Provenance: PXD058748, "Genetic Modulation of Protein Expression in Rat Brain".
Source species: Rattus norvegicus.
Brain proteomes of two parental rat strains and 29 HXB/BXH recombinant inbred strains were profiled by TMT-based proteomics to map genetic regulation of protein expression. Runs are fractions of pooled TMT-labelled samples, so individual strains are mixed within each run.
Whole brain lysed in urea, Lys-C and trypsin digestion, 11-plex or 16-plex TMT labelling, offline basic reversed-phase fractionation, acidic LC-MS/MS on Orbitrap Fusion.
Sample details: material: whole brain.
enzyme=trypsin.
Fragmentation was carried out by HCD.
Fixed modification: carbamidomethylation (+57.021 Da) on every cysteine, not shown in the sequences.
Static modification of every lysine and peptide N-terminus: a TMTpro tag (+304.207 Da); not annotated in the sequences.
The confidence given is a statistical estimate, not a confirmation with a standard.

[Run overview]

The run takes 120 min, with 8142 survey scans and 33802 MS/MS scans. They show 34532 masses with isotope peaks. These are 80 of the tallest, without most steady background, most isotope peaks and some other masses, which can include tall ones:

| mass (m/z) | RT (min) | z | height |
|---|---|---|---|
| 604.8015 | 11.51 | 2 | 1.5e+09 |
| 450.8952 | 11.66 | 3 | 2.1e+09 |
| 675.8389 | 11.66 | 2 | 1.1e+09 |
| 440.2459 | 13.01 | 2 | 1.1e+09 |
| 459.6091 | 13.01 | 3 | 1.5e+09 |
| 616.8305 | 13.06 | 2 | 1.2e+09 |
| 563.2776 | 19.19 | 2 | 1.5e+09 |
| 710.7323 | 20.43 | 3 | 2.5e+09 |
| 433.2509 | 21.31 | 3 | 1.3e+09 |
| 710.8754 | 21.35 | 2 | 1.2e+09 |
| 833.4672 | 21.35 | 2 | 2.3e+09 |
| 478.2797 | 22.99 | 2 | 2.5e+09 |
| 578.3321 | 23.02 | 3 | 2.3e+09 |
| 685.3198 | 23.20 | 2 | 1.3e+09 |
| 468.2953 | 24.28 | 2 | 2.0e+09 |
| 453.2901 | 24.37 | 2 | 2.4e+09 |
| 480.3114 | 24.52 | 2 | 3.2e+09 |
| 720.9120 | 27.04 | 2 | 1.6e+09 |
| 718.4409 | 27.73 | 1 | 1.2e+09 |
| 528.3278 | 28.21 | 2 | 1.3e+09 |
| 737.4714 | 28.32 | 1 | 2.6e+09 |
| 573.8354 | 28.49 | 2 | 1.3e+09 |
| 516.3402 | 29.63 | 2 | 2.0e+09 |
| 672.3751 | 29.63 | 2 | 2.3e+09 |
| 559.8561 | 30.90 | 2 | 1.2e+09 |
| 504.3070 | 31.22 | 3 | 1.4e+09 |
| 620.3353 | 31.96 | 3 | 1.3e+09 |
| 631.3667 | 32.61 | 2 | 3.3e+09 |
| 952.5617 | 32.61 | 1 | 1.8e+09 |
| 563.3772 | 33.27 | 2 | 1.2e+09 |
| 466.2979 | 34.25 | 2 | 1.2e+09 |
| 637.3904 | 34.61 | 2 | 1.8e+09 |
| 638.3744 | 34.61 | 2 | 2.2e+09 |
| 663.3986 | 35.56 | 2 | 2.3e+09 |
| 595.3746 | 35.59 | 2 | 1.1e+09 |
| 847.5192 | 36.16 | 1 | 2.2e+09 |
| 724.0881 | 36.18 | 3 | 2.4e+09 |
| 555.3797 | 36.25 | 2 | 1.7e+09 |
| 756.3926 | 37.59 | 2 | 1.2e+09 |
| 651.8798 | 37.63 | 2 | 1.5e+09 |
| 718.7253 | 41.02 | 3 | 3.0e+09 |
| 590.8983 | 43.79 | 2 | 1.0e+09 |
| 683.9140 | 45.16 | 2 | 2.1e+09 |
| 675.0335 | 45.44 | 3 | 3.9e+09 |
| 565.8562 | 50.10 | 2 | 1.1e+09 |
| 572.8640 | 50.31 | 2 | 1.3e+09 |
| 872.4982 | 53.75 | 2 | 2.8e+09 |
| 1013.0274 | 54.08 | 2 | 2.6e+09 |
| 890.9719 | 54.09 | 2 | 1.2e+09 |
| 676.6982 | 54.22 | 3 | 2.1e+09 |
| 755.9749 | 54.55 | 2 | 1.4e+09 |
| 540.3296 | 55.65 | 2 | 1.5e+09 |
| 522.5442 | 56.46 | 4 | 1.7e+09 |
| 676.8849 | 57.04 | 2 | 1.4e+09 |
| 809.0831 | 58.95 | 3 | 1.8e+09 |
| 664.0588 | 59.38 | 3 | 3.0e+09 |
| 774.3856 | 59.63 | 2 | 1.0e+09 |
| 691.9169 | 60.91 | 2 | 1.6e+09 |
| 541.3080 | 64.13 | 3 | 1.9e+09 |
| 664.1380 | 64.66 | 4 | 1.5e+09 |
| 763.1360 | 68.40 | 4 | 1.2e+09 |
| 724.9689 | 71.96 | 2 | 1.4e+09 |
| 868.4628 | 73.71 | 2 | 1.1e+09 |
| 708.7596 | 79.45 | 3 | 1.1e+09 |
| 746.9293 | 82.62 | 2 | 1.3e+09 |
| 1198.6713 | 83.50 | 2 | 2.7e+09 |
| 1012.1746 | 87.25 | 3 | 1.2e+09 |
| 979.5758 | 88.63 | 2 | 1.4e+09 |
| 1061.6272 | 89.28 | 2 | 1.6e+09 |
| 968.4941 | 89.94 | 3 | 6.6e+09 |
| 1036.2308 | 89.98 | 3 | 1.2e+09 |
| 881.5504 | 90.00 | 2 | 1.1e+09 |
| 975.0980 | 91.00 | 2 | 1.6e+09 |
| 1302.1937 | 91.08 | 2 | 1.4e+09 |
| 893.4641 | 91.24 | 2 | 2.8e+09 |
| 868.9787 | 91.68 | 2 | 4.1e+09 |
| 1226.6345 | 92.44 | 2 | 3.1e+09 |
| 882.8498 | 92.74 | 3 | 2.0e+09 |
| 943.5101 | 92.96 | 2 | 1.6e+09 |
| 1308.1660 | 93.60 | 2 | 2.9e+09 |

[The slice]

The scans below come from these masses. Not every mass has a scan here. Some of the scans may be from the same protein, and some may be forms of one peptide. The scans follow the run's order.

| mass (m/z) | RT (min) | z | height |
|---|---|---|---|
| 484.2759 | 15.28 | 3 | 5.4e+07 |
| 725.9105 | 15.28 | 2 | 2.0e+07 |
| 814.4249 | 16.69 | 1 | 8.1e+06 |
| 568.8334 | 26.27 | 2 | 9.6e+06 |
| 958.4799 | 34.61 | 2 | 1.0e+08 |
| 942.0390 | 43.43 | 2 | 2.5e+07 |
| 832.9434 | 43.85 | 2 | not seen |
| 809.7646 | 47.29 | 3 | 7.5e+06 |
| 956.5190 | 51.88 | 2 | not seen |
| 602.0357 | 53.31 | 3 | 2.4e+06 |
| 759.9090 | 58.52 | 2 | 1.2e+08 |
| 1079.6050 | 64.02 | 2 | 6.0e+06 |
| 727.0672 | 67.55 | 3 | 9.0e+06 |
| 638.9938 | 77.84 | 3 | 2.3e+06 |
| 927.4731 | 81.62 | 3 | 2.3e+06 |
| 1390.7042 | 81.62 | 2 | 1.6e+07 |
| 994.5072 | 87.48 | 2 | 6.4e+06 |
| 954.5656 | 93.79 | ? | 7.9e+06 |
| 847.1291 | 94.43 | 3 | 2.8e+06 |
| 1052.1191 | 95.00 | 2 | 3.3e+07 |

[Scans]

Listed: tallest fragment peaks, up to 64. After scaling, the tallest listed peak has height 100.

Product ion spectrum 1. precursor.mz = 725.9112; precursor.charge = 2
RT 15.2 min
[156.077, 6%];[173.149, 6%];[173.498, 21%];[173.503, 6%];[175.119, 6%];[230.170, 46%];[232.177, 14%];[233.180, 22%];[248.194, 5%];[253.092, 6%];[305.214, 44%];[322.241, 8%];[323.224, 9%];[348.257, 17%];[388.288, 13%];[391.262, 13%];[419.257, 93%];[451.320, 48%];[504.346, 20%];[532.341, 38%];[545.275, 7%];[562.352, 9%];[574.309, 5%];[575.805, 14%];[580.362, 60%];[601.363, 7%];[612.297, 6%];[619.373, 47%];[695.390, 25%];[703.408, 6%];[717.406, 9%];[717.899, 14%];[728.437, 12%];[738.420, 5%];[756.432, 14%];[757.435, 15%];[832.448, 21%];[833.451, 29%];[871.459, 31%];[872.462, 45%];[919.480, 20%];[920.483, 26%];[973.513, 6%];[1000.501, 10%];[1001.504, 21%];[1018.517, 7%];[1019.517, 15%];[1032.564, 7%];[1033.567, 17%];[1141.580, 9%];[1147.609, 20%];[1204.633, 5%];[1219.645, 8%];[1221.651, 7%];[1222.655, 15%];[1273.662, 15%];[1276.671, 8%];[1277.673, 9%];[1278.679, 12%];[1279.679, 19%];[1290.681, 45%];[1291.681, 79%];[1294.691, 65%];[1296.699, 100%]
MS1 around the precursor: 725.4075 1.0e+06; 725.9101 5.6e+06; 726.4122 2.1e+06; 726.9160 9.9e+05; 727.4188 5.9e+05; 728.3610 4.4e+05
Peak labels: 419.257 b1 | 580.362 y2 | 451.320 y1 | 619.373 b3 | 305.214 intact tag | 532.341 b2 | 871.459 b5 | 695.390 y3 | 832.448 y4 | 504.346 a2 | 919.480 y5 | 756.432 b4 | 391.262 a1 | 728.437 a4 | 1000.501 b6 | 562.352 y2-H2O | 601.363 b3-H2O | 1032.564 y6 | 738.420 b4-H2O
Sequence: NLSHDEK
Estimated probability: 99%
Source protein: Transcription factor A, mitochondrial (Tfam, Q91ZW1)

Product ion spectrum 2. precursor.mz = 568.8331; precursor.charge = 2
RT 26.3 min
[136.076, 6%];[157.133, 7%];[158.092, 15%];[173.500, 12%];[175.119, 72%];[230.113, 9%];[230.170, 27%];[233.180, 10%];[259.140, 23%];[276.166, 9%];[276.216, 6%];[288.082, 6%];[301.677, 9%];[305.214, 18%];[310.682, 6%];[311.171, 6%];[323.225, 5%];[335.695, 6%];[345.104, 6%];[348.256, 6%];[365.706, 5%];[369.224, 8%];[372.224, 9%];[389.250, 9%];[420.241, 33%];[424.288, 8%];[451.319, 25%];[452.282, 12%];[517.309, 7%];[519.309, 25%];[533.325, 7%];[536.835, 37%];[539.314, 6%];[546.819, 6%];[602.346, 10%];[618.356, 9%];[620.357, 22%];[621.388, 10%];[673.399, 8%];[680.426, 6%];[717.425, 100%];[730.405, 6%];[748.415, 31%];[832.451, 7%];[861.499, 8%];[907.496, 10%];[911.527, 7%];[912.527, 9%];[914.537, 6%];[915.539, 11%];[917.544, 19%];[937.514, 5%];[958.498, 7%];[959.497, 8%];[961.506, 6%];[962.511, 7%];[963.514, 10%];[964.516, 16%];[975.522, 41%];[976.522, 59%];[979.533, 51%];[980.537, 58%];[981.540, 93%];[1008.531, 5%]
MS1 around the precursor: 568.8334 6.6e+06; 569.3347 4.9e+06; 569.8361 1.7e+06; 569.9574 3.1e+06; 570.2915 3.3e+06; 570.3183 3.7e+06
Peak labels: 717.425 y6 | 175.119 y1 | 420.241 b1 | 748.415 b4 | 519.309 b2 | 259.140 y2-NH3 | 620.357 b3 | 305.214 intact tag | 158.092 y1-NH3 | 602.346 b3-H2O | 276.166 y2 | 372.224 y3-NH3 | 618.356 y5 | 389.250 y3 | 861.499 b5 | 517.309 y4 | 730.405 b4-H2O
Sequence: DVTQLTR
Estimated probability: 90%
Source protein: SLIT and NTRK-like family, member 2 (Slitrk2, D3ZK41)

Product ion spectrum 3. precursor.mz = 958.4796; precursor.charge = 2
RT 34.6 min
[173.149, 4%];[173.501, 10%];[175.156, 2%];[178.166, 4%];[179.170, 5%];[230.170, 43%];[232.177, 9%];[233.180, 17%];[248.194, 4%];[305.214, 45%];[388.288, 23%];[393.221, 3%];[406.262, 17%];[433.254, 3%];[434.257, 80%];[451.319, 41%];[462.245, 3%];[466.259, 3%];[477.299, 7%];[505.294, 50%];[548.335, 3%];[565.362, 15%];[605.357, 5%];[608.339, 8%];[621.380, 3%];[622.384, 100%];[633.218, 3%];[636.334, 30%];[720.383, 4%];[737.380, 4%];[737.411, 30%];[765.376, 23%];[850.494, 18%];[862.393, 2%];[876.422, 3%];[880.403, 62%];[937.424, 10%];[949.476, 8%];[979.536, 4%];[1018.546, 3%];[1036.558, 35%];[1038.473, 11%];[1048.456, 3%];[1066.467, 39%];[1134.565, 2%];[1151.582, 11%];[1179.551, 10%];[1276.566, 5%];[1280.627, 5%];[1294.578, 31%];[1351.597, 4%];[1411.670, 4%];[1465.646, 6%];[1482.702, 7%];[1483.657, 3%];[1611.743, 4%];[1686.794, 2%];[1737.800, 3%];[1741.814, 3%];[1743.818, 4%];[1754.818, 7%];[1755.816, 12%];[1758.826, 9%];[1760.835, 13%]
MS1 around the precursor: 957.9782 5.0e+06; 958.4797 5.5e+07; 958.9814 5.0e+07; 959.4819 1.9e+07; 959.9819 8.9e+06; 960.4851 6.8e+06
Peak labels: 622.384 y3 | 434.257 b1 | 880.403 b5 | 505.294 b2 | 305.214 intact tag | 451.319 y1 | 1066.467 b7 | 1036.558 y7 | 1294.578 b9 | 737.411 y4 | 636.334 b3 | 765.376 b4 | 850.494 y5 | 406.262 a1 | 565.362 y2 | 1151.582 y8 | 1038.473 a7 | 937.424 b6 | 1179.551 b8 | 949.476 precursor-H2O^2 | 608.339 a3 | 477.299 a2 | 1482.702 y11 | 1465.646 b11 | 1280.627 y9 | 605.357 y3-NH3 | 1276.566 b9-H2O | 1411.670 y10 | 1351.597 b10 | 979.536 y6 | 737.380 a4 | 720.383 y4-NH3 | 1048.456 b7-H2O | 1018.546 y7-H2O | 548.335 y2-NH3 | 862.393 b5-H2O | 1134.565 y8-NH3
Sequence: EAMEDGEIDGNK
Estimated probability: 99%
Source protein: Nucleolin (Ncl, P13383)

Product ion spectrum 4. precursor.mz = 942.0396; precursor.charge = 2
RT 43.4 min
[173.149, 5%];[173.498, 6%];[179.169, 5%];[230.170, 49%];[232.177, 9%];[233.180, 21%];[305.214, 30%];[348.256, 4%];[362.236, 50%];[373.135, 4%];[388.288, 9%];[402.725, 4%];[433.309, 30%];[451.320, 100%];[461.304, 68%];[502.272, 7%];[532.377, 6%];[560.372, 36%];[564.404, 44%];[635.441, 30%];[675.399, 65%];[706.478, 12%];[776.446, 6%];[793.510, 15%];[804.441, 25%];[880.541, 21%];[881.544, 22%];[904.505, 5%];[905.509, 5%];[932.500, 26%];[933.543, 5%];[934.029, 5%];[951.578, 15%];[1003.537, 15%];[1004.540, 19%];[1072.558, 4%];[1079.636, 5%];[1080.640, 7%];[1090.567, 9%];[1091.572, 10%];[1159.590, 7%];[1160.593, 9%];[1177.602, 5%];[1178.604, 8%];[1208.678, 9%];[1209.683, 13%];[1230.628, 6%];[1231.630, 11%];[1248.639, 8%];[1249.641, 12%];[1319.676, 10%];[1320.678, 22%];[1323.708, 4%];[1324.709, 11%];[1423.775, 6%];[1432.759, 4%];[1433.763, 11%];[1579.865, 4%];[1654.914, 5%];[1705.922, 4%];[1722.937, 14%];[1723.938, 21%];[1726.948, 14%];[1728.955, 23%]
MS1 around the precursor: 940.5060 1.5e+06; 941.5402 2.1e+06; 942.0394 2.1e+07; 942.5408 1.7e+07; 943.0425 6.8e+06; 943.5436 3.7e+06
Peak labels: 451.320 y1 | 461.304 b2 | 675.399 b4 | 362.236 b1 | 564.404 y2 | 560.372 b3 | 635.441 y3 | 305.214 intact tag | 433.309 a2 | 932.500 b6 | 804.441 b5 | 881.544 y6 isotope | 880.541 y6 | 1004.540 b7 isotope | 1003.537 b7 | 951.578 y7 | 793.510 y5 | 1209.683 y9 isotope | 706.478 y4 | 1249.641 b10 isotope | 1091.572 b8 isotope | 1319.676 b11 | 1208.678 y9 | 1090.567 b8 | 1160.593 b9-H2O isotope | 1248.639 b10 | 1159.590 b9-H2O | 776.446 a5 | 532.377 a3 | 1230.628 b10-H2O | 905.509 a6 isotope | 904.505 a6 | 1177.602 b9 | 1079.636 y8 | 1432.759 b12 | 1072.558 b8-H2O | 1323.708 y10 | 373.135 internal DEQ
Sequence: GVVDEQASSAALK
Estimated probability: 99%
Source protein: Protein phosphatase 1 regulatory subunit 21 (Ppp1r21, F1LYZ8)

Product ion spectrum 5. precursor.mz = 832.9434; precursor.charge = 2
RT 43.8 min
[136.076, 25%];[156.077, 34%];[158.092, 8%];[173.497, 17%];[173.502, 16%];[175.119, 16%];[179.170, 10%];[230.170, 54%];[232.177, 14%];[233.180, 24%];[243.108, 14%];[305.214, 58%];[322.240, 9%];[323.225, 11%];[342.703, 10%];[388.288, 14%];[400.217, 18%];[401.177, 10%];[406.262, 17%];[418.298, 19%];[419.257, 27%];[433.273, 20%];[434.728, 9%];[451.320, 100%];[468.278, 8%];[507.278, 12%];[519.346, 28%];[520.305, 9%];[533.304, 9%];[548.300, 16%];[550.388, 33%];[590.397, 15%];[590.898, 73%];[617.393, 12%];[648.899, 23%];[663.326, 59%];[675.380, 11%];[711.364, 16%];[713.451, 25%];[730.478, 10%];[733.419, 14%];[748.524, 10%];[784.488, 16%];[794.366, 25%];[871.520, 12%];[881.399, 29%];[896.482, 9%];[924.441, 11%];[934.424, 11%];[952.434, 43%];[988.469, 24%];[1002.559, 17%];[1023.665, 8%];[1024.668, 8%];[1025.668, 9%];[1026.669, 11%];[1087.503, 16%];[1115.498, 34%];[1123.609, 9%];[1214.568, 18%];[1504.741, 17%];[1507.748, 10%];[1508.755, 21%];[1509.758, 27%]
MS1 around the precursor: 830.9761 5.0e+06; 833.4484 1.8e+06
Peak labels: 451.320 y1 | 663.326 b3 | 305.214 intact tag | 952.434 b6 | 1115.498 b7 | 550.388 y2 | 881.399 b5 | 419.257 b1 | 713.451 y3 | 136.076 Y immonium | 794.366 b4 | 1214.568 b8 | 1002.559 y6 | 1087.503 a7 | 548.300 b2 | 784.488 y4 | 871.520 y5 | 924.441 a6 | 934.424 b6-H2O | 520.305 a2
Sequence: NEDMSAYVK
Estimated probability: 99%
Source protein: YEATS domain-containing protein 4 (Yeats4, A6IGR9)

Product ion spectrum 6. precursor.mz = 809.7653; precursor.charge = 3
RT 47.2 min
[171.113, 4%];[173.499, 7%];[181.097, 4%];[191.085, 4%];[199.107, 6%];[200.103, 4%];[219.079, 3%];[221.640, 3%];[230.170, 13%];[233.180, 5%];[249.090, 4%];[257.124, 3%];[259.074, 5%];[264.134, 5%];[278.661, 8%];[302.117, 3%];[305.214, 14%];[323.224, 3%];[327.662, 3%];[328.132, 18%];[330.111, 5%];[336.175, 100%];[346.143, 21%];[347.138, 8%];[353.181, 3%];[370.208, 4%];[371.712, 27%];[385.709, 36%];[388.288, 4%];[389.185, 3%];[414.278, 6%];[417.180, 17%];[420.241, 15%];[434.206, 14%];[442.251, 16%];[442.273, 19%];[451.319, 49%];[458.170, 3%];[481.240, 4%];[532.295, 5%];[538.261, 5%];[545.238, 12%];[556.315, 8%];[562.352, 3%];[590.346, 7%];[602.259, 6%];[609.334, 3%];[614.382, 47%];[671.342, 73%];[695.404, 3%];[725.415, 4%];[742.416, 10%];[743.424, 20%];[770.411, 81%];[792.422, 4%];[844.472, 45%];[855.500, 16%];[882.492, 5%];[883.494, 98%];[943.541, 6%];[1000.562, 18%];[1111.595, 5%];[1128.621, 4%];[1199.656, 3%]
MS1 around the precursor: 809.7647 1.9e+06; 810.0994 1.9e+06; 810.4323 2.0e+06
Peak labels: 336.175 b3^2 | 883.494 b5 | 770.411 b4 | 671.342 b3 | 451.319 y1 | 614.382 y2 | 844.472 y4 | 385.709 b4^2 | 346.143 internal PTM(ox) | 743.424 y3 | 442.273 b1 | 1000.562 y6 | 328.132 internal PTM(ox)-H2O | 417.180 internal PTM(ox)A | 855.500 a5 | 442.251 b5^2 | 305.214 intact tag | 545.238 internal PTM(ox)AQ | 742.416 a4 | 556.315 b2 | 347.138 internal M(ox)AQ | 278.661 b2^2 | 199.107 internal PT | 414.278 a1 | 943.541 y5 | 602.259 internal PTM(ox)AQG | 1111.595 y7-NH3 | 532.295 b7-H2O^2 | 171.113 internal PT-CO | 191.085 internal M(ox)A-CO | 725.415 y3-H2O | 249.090 internal TM(ox) | 1128.621 y7 | 181.097 internal PT-H2O | 200.103 internal AQ | 1199.656 y8 | 257.124 internal AQG | 221.640 b1^2 | 219.079 internal M(ox)A | 327.662 b3-NH3^2
Sequence: HNDVIPTM(ox)AQGVTEYK
Estimated probability: 99%
Source protein: [Pyruvate dehydrogenase (acetyl-transferring)] kinase isozyme 1, mitochondrial (Pdk1, Q63065)

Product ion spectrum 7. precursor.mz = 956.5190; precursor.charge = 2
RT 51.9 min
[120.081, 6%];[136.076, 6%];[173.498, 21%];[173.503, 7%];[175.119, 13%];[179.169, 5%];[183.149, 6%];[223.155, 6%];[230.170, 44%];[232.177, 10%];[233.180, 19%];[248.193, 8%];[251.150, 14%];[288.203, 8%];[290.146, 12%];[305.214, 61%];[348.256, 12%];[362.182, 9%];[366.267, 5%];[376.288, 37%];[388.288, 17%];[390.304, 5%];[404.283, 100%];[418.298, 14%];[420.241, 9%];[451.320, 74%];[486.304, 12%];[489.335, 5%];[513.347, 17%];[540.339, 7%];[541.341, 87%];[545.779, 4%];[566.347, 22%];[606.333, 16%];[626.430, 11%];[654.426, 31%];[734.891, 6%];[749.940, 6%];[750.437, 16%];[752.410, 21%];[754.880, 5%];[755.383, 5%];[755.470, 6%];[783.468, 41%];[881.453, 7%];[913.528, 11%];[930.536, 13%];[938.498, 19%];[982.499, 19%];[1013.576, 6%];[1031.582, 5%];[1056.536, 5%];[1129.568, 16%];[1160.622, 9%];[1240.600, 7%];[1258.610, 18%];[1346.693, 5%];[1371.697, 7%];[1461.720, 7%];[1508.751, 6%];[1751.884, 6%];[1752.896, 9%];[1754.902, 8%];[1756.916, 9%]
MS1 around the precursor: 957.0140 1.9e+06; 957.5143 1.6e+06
Peak labels: 404.283 b1 | 541.341 b2 | 451.320 y1 | 305.214 intact tag | 783.468 b4 | 376.288 a1 | 654.426 b3 | 566.347 y2 | 752.410 y4 | 982.499 y6 | 1258.610 y8 | 513.347 a2 | 1129.568 y7 | 251.150 internal HI | 930.536 b5 | 626.430 a3 | 1160.622 b7 | 881.453 y5 | 1240.600 y8-H2O | 1371.697 y9 | 1461.720 b10 | 755.470 a4 | 1508.751 y10 | 120.081 F immonium | 223.155 internal HI-CO | 1013.576 b6-H2O | 1031.582 b6 | 755.383 y10^2 isotope | 1346.693 b9 | 754.880 y10^2
Sequence: VHIEFTEGEDK
Estimated probability: 99%
Source protein: Vigilin (Hdlbp, Q9Z1A6)

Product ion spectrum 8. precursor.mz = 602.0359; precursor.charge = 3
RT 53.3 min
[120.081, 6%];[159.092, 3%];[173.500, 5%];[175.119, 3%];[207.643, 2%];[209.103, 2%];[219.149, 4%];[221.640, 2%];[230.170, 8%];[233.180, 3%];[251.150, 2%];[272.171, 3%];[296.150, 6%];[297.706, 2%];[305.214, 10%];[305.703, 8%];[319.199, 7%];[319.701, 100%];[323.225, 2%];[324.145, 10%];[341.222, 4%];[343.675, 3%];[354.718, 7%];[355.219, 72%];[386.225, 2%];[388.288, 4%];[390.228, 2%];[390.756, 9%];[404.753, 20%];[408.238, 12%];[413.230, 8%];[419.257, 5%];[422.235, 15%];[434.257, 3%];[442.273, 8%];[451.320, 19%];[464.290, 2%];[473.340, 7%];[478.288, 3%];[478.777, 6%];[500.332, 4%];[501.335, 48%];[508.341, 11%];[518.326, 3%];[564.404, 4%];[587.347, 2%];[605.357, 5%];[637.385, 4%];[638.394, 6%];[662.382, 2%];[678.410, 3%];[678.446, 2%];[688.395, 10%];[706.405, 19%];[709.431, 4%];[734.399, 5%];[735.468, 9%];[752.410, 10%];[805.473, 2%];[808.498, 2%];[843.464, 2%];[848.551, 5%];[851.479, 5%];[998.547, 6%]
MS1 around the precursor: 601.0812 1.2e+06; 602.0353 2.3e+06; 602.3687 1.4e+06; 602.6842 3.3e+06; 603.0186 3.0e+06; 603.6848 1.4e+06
Peak labels: 706.405 b4 | 451.320 y1 | 422.235 b5^2 | 305.214 intact tag | 688.395 b4-H2O | 735.468 y4 | 413.230 b5-H2O^2 | 478.777 b6^2 | 605.357 b3 | 419.257 b1 | 848.551 y5 | 564.404 y2 | 518.326 b2 | 678.410 a4 | 843.464 b5 | 678.446 y3 | 587.347 b3-H2O
Sequence: NVSTHLIGNIK
Estimated probability: 99%
Source protein: Integrin alpha FG-GAP repeat containing 2 (Itfg2, A0ABK0LWZ2)

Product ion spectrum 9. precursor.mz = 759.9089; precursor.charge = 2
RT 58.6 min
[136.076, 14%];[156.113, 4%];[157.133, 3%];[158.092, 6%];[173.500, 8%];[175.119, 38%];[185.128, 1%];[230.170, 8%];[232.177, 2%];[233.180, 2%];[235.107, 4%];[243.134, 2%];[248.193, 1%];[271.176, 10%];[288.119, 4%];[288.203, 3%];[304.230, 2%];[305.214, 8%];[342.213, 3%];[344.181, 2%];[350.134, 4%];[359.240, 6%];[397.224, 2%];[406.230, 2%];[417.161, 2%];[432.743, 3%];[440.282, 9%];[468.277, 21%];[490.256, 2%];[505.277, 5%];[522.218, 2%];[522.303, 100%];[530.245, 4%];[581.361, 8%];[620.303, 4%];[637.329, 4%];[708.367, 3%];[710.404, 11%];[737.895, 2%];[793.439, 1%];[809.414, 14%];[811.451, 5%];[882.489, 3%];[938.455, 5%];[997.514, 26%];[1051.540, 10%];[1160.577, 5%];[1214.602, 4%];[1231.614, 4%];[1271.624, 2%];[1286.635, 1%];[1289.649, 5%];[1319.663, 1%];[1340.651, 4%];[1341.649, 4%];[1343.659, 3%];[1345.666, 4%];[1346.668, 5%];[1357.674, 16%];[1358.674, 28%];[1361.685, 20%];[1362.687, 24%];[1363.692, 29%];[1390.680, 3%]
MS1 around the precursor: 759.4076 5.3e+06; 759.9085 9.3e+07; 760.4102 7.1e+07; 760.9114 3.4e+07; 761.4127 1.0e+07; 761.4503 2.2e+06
Peak labels: 522.303 y4 | 175.119 y1 | 997.514 b6 | 468.277 b1 | 809.414 y7 | 136.076 Y immonium | 710.404 b3 | 271.176 y2-NH3 | 1051.540 y9 | 440.282 a1 | 305.214 intact tag | 581.361 b2 | 359.240 y3 | 158.092 y1-NH3 | 811.451 b4 | 1160.577 b7 | 505.277 y4-NH3 | 938.455 y8 | 235.107 internal YA | 1231.614 b8 | 288.119 internal TAD | 350.134 internal ADY | 620.303 y5-NH3 | 637.329 y5 | 288.203 y2 | 708.367 y6 | 157.133 internal AI-CO | 342.213 y3-NH3 | 882.489 b5 | 344.181 internal LET | 417.161 internal ETAD | 243.134 internal LE | 185.128 internal AI | 793.439 b4-H2O
Sequence: YLETADYAIR
Estimated probability: 99%
Source protein: AP-2 complex subunit alpha (Ap2a1, A0A8I6A4J2)

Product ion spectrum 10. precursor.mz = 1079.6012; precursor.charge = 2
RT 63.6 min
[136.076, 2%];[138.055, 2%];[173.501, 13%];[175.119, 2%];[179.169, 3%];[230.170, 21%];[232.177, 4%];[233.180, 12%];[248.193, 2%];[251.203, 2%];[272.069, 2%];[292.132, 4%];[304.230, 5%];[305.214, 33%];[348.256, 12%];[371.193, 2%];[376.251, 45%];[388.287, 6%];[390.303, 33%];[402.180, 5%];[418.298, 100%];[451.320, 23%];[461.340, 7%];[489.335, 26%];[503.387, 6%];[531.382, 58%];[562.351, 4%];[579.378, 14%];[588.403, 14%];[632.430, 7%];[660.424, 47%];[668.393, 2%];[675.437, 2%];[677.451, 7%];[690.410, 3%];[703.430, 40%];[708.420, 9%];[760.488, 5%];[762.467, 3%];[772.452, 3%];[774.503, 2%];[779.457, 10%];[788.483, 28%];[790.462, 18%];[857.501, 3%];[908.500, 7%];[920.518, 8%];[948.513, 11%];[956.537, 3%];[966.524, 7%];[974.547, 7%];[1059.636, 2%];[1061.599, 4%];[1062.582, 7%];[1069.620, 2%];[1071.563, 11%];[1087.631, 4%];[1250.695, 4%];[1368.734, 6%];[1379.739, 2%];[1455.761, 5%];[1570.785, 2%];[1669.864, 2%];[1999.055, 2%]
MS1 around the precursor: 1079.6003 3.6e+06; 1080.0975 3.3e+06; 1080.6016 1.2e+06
Peak labels: 376.251 b1 | 703.430 b4 | 305.214 intact tag | 489.335 b2 | 451.320 y1 | 790.462 b5 | 588.403 b3 | 579.378 y2 | 348.256 a1 | 1071.563 y6 | 779.457 y4 | 708.420 y3 | 974.547 b7 | 908.500 y5 | 461.340 a2 | 1368.734 y9 | 1455.761 y10 | 562.351 y2-NH3 | 1087.631 b8 | 1250.695 b9 | 956.537 b7-H2O | 772.452 b5-H2O | 762.467 a5 | 690.410 y3-H2O | 1669.864 y12 | 1059.636 a8 | 675.437 a4 | 1069.620 b8-H2O | 1570.785 y11 | 1379.739 b10 | 136.076 Y immonium
Sequence: AIVDSPSIYEAEQK
Estimated probability: 99%
Source protein: Adhesion G protein-coupled receptor L2 (Adgrl2, O88923)

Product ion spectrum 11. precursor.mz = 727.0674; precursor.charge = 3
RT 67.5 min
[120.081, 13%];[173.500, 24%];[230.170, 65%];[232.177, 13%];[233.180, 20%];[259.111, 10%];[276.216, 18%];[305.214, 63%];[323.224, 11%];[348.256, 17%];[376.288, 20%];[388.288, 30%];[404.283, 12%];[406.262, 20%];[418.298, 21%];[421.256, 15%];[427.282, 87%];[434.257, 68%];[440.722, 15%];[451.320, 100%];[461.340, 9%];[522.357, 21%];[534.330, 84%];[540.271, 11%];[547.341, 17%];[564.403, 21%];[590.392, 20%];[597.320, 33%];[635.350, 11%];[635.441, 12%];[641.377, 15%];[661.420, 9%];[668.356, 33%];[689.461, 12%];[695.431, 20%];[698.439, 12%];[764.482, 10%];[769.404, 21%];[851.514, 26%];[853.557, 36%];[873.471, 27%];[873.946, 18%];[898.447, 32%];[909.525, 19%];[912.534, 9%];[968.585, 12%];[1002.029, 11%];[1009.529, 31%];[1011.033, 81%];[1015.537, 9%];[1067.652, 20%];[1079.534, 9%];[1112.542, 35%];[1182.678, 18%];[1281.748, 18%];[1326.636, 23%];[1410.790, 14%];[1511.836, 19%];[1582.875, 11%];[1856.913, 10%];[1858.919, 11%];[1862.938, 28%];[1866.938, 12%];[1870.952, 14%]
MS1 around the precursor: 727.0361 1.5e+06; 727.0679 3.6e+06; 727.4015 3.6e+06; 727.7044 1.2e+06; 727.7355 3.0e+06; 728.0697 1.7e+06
Peak labels: 451.320 y1 | 427.282 y4^2 | 534.330 y6^2 | 434.257 b1 | 305.214 intact tag | 853.557 y4 | 1112.542 b7 | 597.320 b2 | 668.356 b3 | 898.447 b5 | 873.471 y12^2 | 1326.636 b9 | 769.404 b4 | 590.392 y2-NH3 | 406.262 a1 | 1067.652 y6 | 1511.836 y10 | 1281.748 y8 | 1182.678 y7 | 641.377 y8^2 | 1410.790 y9 | 120.081 F immonium | 689.461 y3-NH3 | 968.585 y5 | 1582.875 y11
Sequence: EYATEVDVDFVRK
Estimated probability: 99%
Source protein: AP-2 complex subunit beta (Ap2b1, P62944) (or a close relative)

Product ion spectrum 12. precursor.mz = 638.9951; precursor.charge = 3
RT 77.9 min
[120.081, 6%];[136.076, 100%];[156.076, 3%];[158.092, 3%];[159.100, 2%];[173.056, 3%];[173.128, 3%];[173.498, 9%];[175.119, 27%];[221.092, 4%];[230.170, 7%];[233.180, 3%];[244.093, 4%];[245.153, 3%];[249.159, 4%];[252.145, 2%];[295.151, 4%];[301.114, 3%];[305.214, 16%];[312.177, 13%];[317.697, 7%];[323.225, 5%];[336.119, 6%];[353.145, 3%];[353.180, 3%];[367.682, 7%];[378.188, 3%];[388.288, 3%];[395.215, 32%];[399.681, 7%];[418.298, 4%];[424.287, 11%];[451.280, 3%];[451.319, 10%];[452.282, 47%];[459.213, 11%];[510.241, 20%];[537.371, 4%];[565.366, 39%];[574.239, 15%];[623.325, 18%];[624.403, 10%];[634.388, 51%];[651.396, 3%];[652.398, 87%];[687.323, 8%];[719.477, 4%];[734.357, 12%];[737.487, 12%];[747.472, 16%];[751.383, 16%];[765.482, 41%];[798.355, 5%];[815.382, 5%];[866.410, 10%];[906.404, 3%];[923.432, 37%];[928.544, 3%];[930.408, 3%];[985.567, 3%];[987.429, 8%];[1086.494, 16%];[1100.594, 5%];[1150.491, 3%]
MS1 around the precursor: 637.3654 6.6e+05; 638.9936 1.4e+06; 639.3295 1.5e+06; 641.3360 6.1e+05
Peak labels: 136.076 Y immonium | 652.398 b3 | 634.388 b3-H2O | 452.282 b1 | 765.482 b4 | 565.366 b2 | 923.432 y8-CH4SO | 395.215 y3-CH4SO | 175.119 y1 | 510.241 y4-CH4SO | 623.325 y5-CH4SO | 751.383 y6-CH4SO | 747.472 b4-H2O | 1086.494 y9-CH4SO | 305.214 intact tag | 574.239 y4 | 312.177 y2 | 737.487 a4 | 424.287 a1 | 459.213 y3 | 866.410 y7-CH4SO | 624.403 a3 | 987.429 y8 | 687.323 y5 | 399.681 y6-NH3^2 | 336.119 internal YGD | 120.081 F immonium | 1100.594 b7 | 815.382 y6 | 798.355 y6-NH3 | 537.371 a2 | 244.093 internal DQ | 221.092 internal YG | 295.151 y2-NH3 | 301.114 internal GDQ | 1150.491 y9 | 930.408 y7 | 173.056 internal GD | 158.092 y1-NH3 | 928.544 b5 | 985.567 b6
Sequence: FLSLYGDQLDM(ox)HR
Estimated probability: 99%
Source protein: Isochorismatase domain-containing protein 1 (Isoc1, F2Z3T7)

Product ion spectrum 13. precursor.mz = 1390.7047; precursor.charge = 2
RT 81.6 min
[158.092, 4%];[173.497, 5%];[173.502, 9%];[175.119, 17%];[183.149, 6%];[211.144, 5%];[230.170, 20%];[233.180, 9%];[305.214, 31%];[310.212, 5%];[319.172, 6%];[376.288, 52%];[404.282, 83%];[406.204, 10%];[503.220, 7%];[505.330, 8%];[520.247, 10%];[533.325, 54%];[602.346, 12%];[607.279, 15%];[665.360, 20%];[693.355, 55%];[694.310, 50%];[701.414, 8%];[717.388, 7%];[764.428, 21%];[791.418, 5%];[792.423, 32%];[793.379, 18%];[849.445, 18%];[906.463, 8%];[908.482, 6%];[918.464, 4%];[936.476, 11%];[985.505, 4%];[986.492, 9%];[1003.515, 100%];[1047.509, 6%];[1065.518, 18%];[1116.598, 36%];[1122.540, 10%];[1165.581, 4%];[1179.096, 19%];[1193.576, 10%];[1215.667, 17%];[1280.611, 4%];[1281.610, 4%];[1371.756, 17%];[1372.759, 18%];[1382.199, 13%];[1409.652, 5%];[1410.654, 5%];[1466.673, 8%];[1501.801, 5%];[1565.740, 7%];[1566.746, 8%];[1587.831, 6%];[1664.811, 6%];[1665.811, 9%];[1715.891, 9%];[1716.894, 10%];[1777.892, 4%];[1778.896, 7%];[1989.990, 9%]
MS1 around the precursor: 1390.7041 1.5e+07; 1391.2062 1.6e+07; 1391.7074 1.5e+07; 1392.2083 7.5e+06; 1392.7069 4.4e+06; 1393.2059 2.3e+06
Peak labels: 1003.515 y10 | 404.282 b1 | 693.355 b3 | 533.325 b2 | 376.288 a1 | 694.310 y7 | 1116.598 y11 | 792.423 b4 | 305.214 intact tag | 764.428 a4 | 665.360 a3 | 1065.518 b7 | 1372.759 y14 isotope | 793.379 y8 | 849.445 b5 | 1215.667 y12 | 175.119 y1 | 1371.756 y14 | 607.279 y6 | 1382.199 precursor-NH3^2 | 936.476 b6 | 1716.894 y18 isotope | 520.247 y5 | 406.204 y4 | 1122.540 b8 | 1193.576 b9 | 986.492 y10-NH3 | 1715.891 y18 | 1665.811 b14 isotope | 1566.746 b13 isotope | 1466.673 b12 | 505.330 a2 | 906.463 y9 | 503.220 y5-NH3 | 1778.896 b15 isotope | 1565.740 b13 | 1664.811 b14 | 319.172 y3 | 908.482 a6 | 183.149 internal LP-CO | 1587.831 y16 | 1047.509 b7-H2O | 211.144 internal LP | 1410.654 b11 isotope | 1409.652 b11 | 310.212 internal VLP | 1777.892 b15 | 985.505 y10-H2O | 1281.610 b10 isotope | 918.464 b6-H2O | 1165.581 a9 | 158.092 y1-NH3 | 1280.611 b10
Sequence: VECVGSEGASEGVVLPLVSSNSGSR
Estimated probability: 99%
Source protein: Intercellular adhesion molecule 5 (Icam5, D4A435)

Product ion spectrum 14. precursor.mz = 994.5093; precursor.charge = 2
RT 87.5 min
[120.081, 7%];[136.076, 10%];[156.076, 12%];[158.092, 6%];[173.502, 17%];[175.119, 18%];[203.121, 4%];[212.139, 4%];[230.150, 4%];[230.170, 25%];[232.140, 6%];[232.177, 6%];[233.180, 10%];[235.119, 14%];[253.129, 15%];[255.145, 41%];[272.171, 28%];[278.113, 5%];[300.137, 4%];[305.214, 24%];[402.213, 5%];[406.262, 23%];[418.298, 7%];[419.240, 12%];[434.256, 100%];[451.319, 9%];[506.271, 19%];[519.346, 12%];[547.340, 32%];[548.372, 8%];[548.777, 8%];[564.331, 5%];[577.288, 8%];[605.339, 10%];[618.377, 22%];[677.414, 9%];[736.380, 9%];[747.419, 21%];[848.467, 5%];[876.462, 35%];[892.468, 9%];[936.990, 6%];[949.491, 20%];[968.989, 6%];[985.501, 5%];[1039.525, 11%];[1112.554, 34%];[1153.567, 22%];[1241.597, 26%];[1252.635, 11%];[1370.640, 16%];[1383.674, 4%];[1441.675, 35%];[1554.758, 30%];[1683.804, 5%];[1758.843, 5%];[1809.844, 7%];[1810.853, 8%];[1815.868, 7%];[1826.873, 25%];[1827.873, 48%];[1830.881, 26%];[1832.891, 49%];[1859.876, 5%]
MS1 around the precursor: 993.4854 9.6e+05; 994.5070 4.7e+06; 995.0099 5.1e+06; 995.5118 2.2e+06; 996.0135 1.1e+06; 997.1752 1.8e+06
Peak labels: 434.256 b1 | 255.145 y2-NH3 | 876.462 b5 | 1441.675 y13 | 1112.554 y10 | 547.340 b2 | 1554.758 y14 | 272.171 y2 | 1241.597 y11 | 305.214 intact tag | 406.262 a1 | 618.377 b3 | 1153.567 b8 | 747.419 b4 | 949.491 y9 | 506.271 y4 | 175.119 y1 | 1370.640 y12 | 519.346 a2 | 419.240 y3 | 1252.635 b9 | 1039.525 b6 | 605.339 y5 | 136.076 Y immonium | 736.380 y6 | 892.468 y8 | 120.081 F immonium | 158.092 y1-NH3 | 985.501 precursor-H2O^2 | 848.467 a5 | 278.113 internal YGG | 402.213 y3-NH3 | 1383.674 b10
Sequence: EIAEEYGGVMVSFPR
Estimated probability: 99%
Source protein: Vigilin (Hdlbp, Q9Z1A6)

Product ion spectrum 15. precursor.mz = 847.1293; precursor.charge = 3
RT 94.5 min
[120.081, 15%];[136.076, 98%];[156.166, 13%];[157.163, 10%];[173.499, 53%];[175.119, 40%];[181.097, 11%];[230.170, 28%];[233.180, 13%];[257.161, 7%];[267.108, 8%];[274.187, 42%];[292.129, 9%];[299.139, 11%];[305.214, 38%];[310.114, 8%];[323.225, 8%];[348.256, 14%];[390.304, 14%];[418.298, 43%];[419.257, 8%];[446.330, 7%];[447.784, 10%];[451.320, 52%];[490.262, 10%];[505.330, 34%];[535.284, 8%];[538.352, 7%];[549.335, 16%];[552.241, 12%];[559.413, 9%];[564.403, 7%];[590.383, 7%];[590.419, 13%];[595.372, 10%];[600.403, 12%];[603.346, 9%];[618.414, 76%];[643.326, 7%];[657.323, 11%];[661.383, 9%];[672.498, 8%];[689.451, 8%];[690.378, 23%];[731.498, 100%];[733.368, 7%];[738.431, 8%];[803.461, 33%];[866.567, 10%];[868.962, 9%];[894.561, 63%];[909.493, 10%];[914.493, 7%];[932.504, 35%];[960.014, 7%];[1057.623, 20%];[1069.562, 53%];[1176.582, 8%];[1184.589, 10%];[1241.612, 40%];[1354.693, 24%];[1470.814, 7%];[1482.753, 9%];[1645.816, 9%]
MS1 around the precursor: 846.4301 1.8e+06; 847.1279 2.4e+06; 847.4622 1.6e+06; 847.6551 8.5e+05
Peak labels: 731.498 b4 | 136.076 Y immonium | 618.414 b3 | 894.561 b5 | 1069.562 y9 | 418.298 b1 | 274.187 y2 | 1241.612 y11 | 175.119 y1 | 305.214 intact tag | 932.504 y8 | 505.330 b2 | 803.461 y7 | 1354.693 y12 | 690.378 y6 | 1057.623 b6 | 390.304 a1 | 590.419 a3 | 600.403 b3-H2O | 490.262 y4 | 866.567 a5 | 1184.589 y10 | 1645.816 y14 | 868.962 b12^2 | 603.346 y5 | 292.129 internal YQ | 1482.753 y13 | 310.114 internal GDH | 535.284 y9^2 | 267.108 internal HE | 960.014 b14-H2O^2 | 733.368 y13-NH3^2 | 914.493 y8-H2O | 257.161 y2-NH3 | 1470.814 b10
Sequence: ISILYYQLGDHELSLSEVR
Estimated probability: 99%
Source protein: DnaJ homolog subfamily C member 3 (Dnajc3, Q9R0T3)

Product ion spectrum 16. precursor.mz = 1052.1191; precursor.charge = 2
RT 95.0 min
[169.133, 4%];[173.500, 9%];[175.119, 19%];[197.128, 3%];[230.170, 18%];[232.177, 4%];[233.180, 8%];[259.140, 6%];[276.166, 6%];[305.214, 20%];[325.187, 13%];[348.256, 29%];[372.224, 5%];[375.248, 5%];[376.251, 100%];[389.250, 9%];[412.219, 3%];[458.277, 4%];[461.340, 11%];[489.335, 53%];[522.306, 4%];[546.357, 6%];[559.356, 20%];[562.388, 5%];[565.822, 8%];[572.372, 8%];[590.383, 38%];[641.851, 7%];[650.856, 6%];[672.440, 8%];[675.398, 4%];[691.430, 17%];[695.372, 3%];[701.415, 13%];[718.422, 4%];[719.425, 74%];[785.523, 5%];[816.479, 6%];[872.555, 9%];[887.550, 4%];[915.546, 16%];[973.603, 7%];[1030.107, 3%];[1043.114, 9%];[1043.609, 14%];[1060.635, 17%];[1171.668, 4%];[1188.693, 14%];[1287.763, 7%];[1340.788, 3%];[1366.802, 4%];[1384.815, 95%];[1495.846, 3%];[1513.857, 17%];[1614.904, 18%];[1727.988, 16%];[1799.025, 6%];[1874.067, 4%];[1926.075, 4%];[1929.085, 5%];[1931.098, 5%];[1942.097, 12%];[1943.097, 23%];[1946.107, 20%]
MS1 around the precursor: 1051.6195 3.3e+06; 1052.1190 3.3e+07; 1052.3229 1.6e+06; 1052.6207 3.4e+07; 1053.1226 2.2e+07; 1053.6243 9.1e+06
Peak labels: 376.251 b1 | 1384.815 y13 | 719.425 b4 | 489.335 b2 | 590.383 b3 | 348.256 a1 | 559.356 y5 | 305.214 intact tag | 175.119 y1 | 1614.904 y15 | 1513.857 y14 | 691.430 a4 | 1060.635 y10 | 1727.988 y16 | 915.546 b6 | 1188.693 y11 | 1043.609 b7 | 701.415 b4-H2O | 325.187 internal PVQ | 461.340 a2 | 389.250 y3 | 1043.114 precursor-H2O^2 | 872.555 y8 | 672.440 y6 | 572.372 b3-H2O | 973.603 y9 | 1287.763 y12 | 816.479 b5 | 259.140 y2-NH3 | 276.166 y2 | 562.388 a3 | 785.523 y7 | 372.224 y3-NH3 | 1366.802 y13-H2O | 887.550 a6 | 169.133 internal PV-CO | 522.306 y10-NH3^2 | 1171.668 y11-NH3 | 1495.846 y14-H2O | 412.219 internal PVQS | 197.128 internal PV
Sequence: ALTEPVQSTSLIGILTR
Estimated probability: 99%
Source protein: Protein phosphatase 1 regulatory subunit 21 (Ppp1r21, F1LYZ8)

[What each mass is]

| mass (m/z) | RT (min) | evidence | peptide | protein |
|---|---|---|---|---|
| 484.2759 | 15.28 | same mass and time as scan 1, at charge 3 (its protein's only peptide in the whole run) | NLSHDEK | Tfam (rests on one peptide) |
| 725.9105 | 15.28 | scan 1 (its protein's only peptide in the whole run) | NLSHDEK | Tfam (rests on one peptide) |
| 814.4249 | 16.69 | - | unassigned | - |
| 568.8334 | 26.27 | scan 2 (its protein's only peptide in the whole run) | DVTQLTR | Slitrk2 (rests on one peptide) |
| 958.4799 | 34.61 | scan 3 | EAMEDGEIDGNK | Ncl |
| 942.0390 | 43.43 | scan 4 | GVVDEQASSAALK | Ppp1r21 |
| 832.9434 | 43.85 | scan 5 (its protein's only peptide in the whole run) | NEDMSAYVK | Yeats4 (rests on one peptide) |
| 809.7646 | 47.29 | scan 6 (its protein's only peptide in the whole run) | HNDVIPTM(ox)AQGVTEYK | Pdk1 (rests on one peptide) |
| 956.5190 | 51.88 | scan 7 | VHIEFTEGEDK | Hdlbp |
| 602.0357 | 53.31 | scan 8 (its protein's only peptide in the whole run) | NVSTHLIGNIK | Itfg2 (rests on one peptide) |
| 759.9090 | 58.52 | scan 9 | YLETADYAIR | Ap2a1 |
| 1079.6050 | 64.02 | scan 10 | AIVDSPSIYEAEQK | Adgrl2 |
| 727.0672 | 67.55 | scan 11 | EYATEVDVDFVRK | Ap2b1 (or a close relative) |
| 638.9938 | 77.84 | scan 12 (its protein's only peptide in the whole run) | FLSLYGDQLDM(ox)HR | Isoc1 (rests on one peptide) |
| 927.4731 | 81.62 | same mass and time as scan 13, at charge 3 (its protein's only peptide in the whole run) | VECVGSEGASEGVVLPLVSSNSGSR | Icam5 (rests on one peptide) |
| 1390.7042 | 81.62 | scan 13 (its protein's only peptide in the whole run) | VECVGSEGASEGVVLPLVSSNSGSR | Icam5 (rests on one peptide) |
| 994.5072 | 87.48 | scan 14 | EIAEEYGGVMVSFPR | Hdlbp |
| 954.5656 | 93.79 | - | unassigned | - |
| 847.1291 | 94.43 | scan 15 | ISILYYQLGDHELSLSEVR | Dnajc3 |
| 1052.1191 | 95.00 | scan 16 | ALTEPVQSTSLIGILTR | Ppp1r21 |

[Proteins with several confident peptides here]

- Scans 4 and 16: 2 peptides of Protein phosphatase 1 regulatory subunit 21 (Ppp1r21, F1LYZ8). These scans cover residues 30-42 and 635-651 of its 780 residues.
- Scans 7 and 14: 2 peptides of Vigilin (Hdlbp, Q9Z1A6). These scans cover residues 397-407 and 825-839 of its 1268 residues.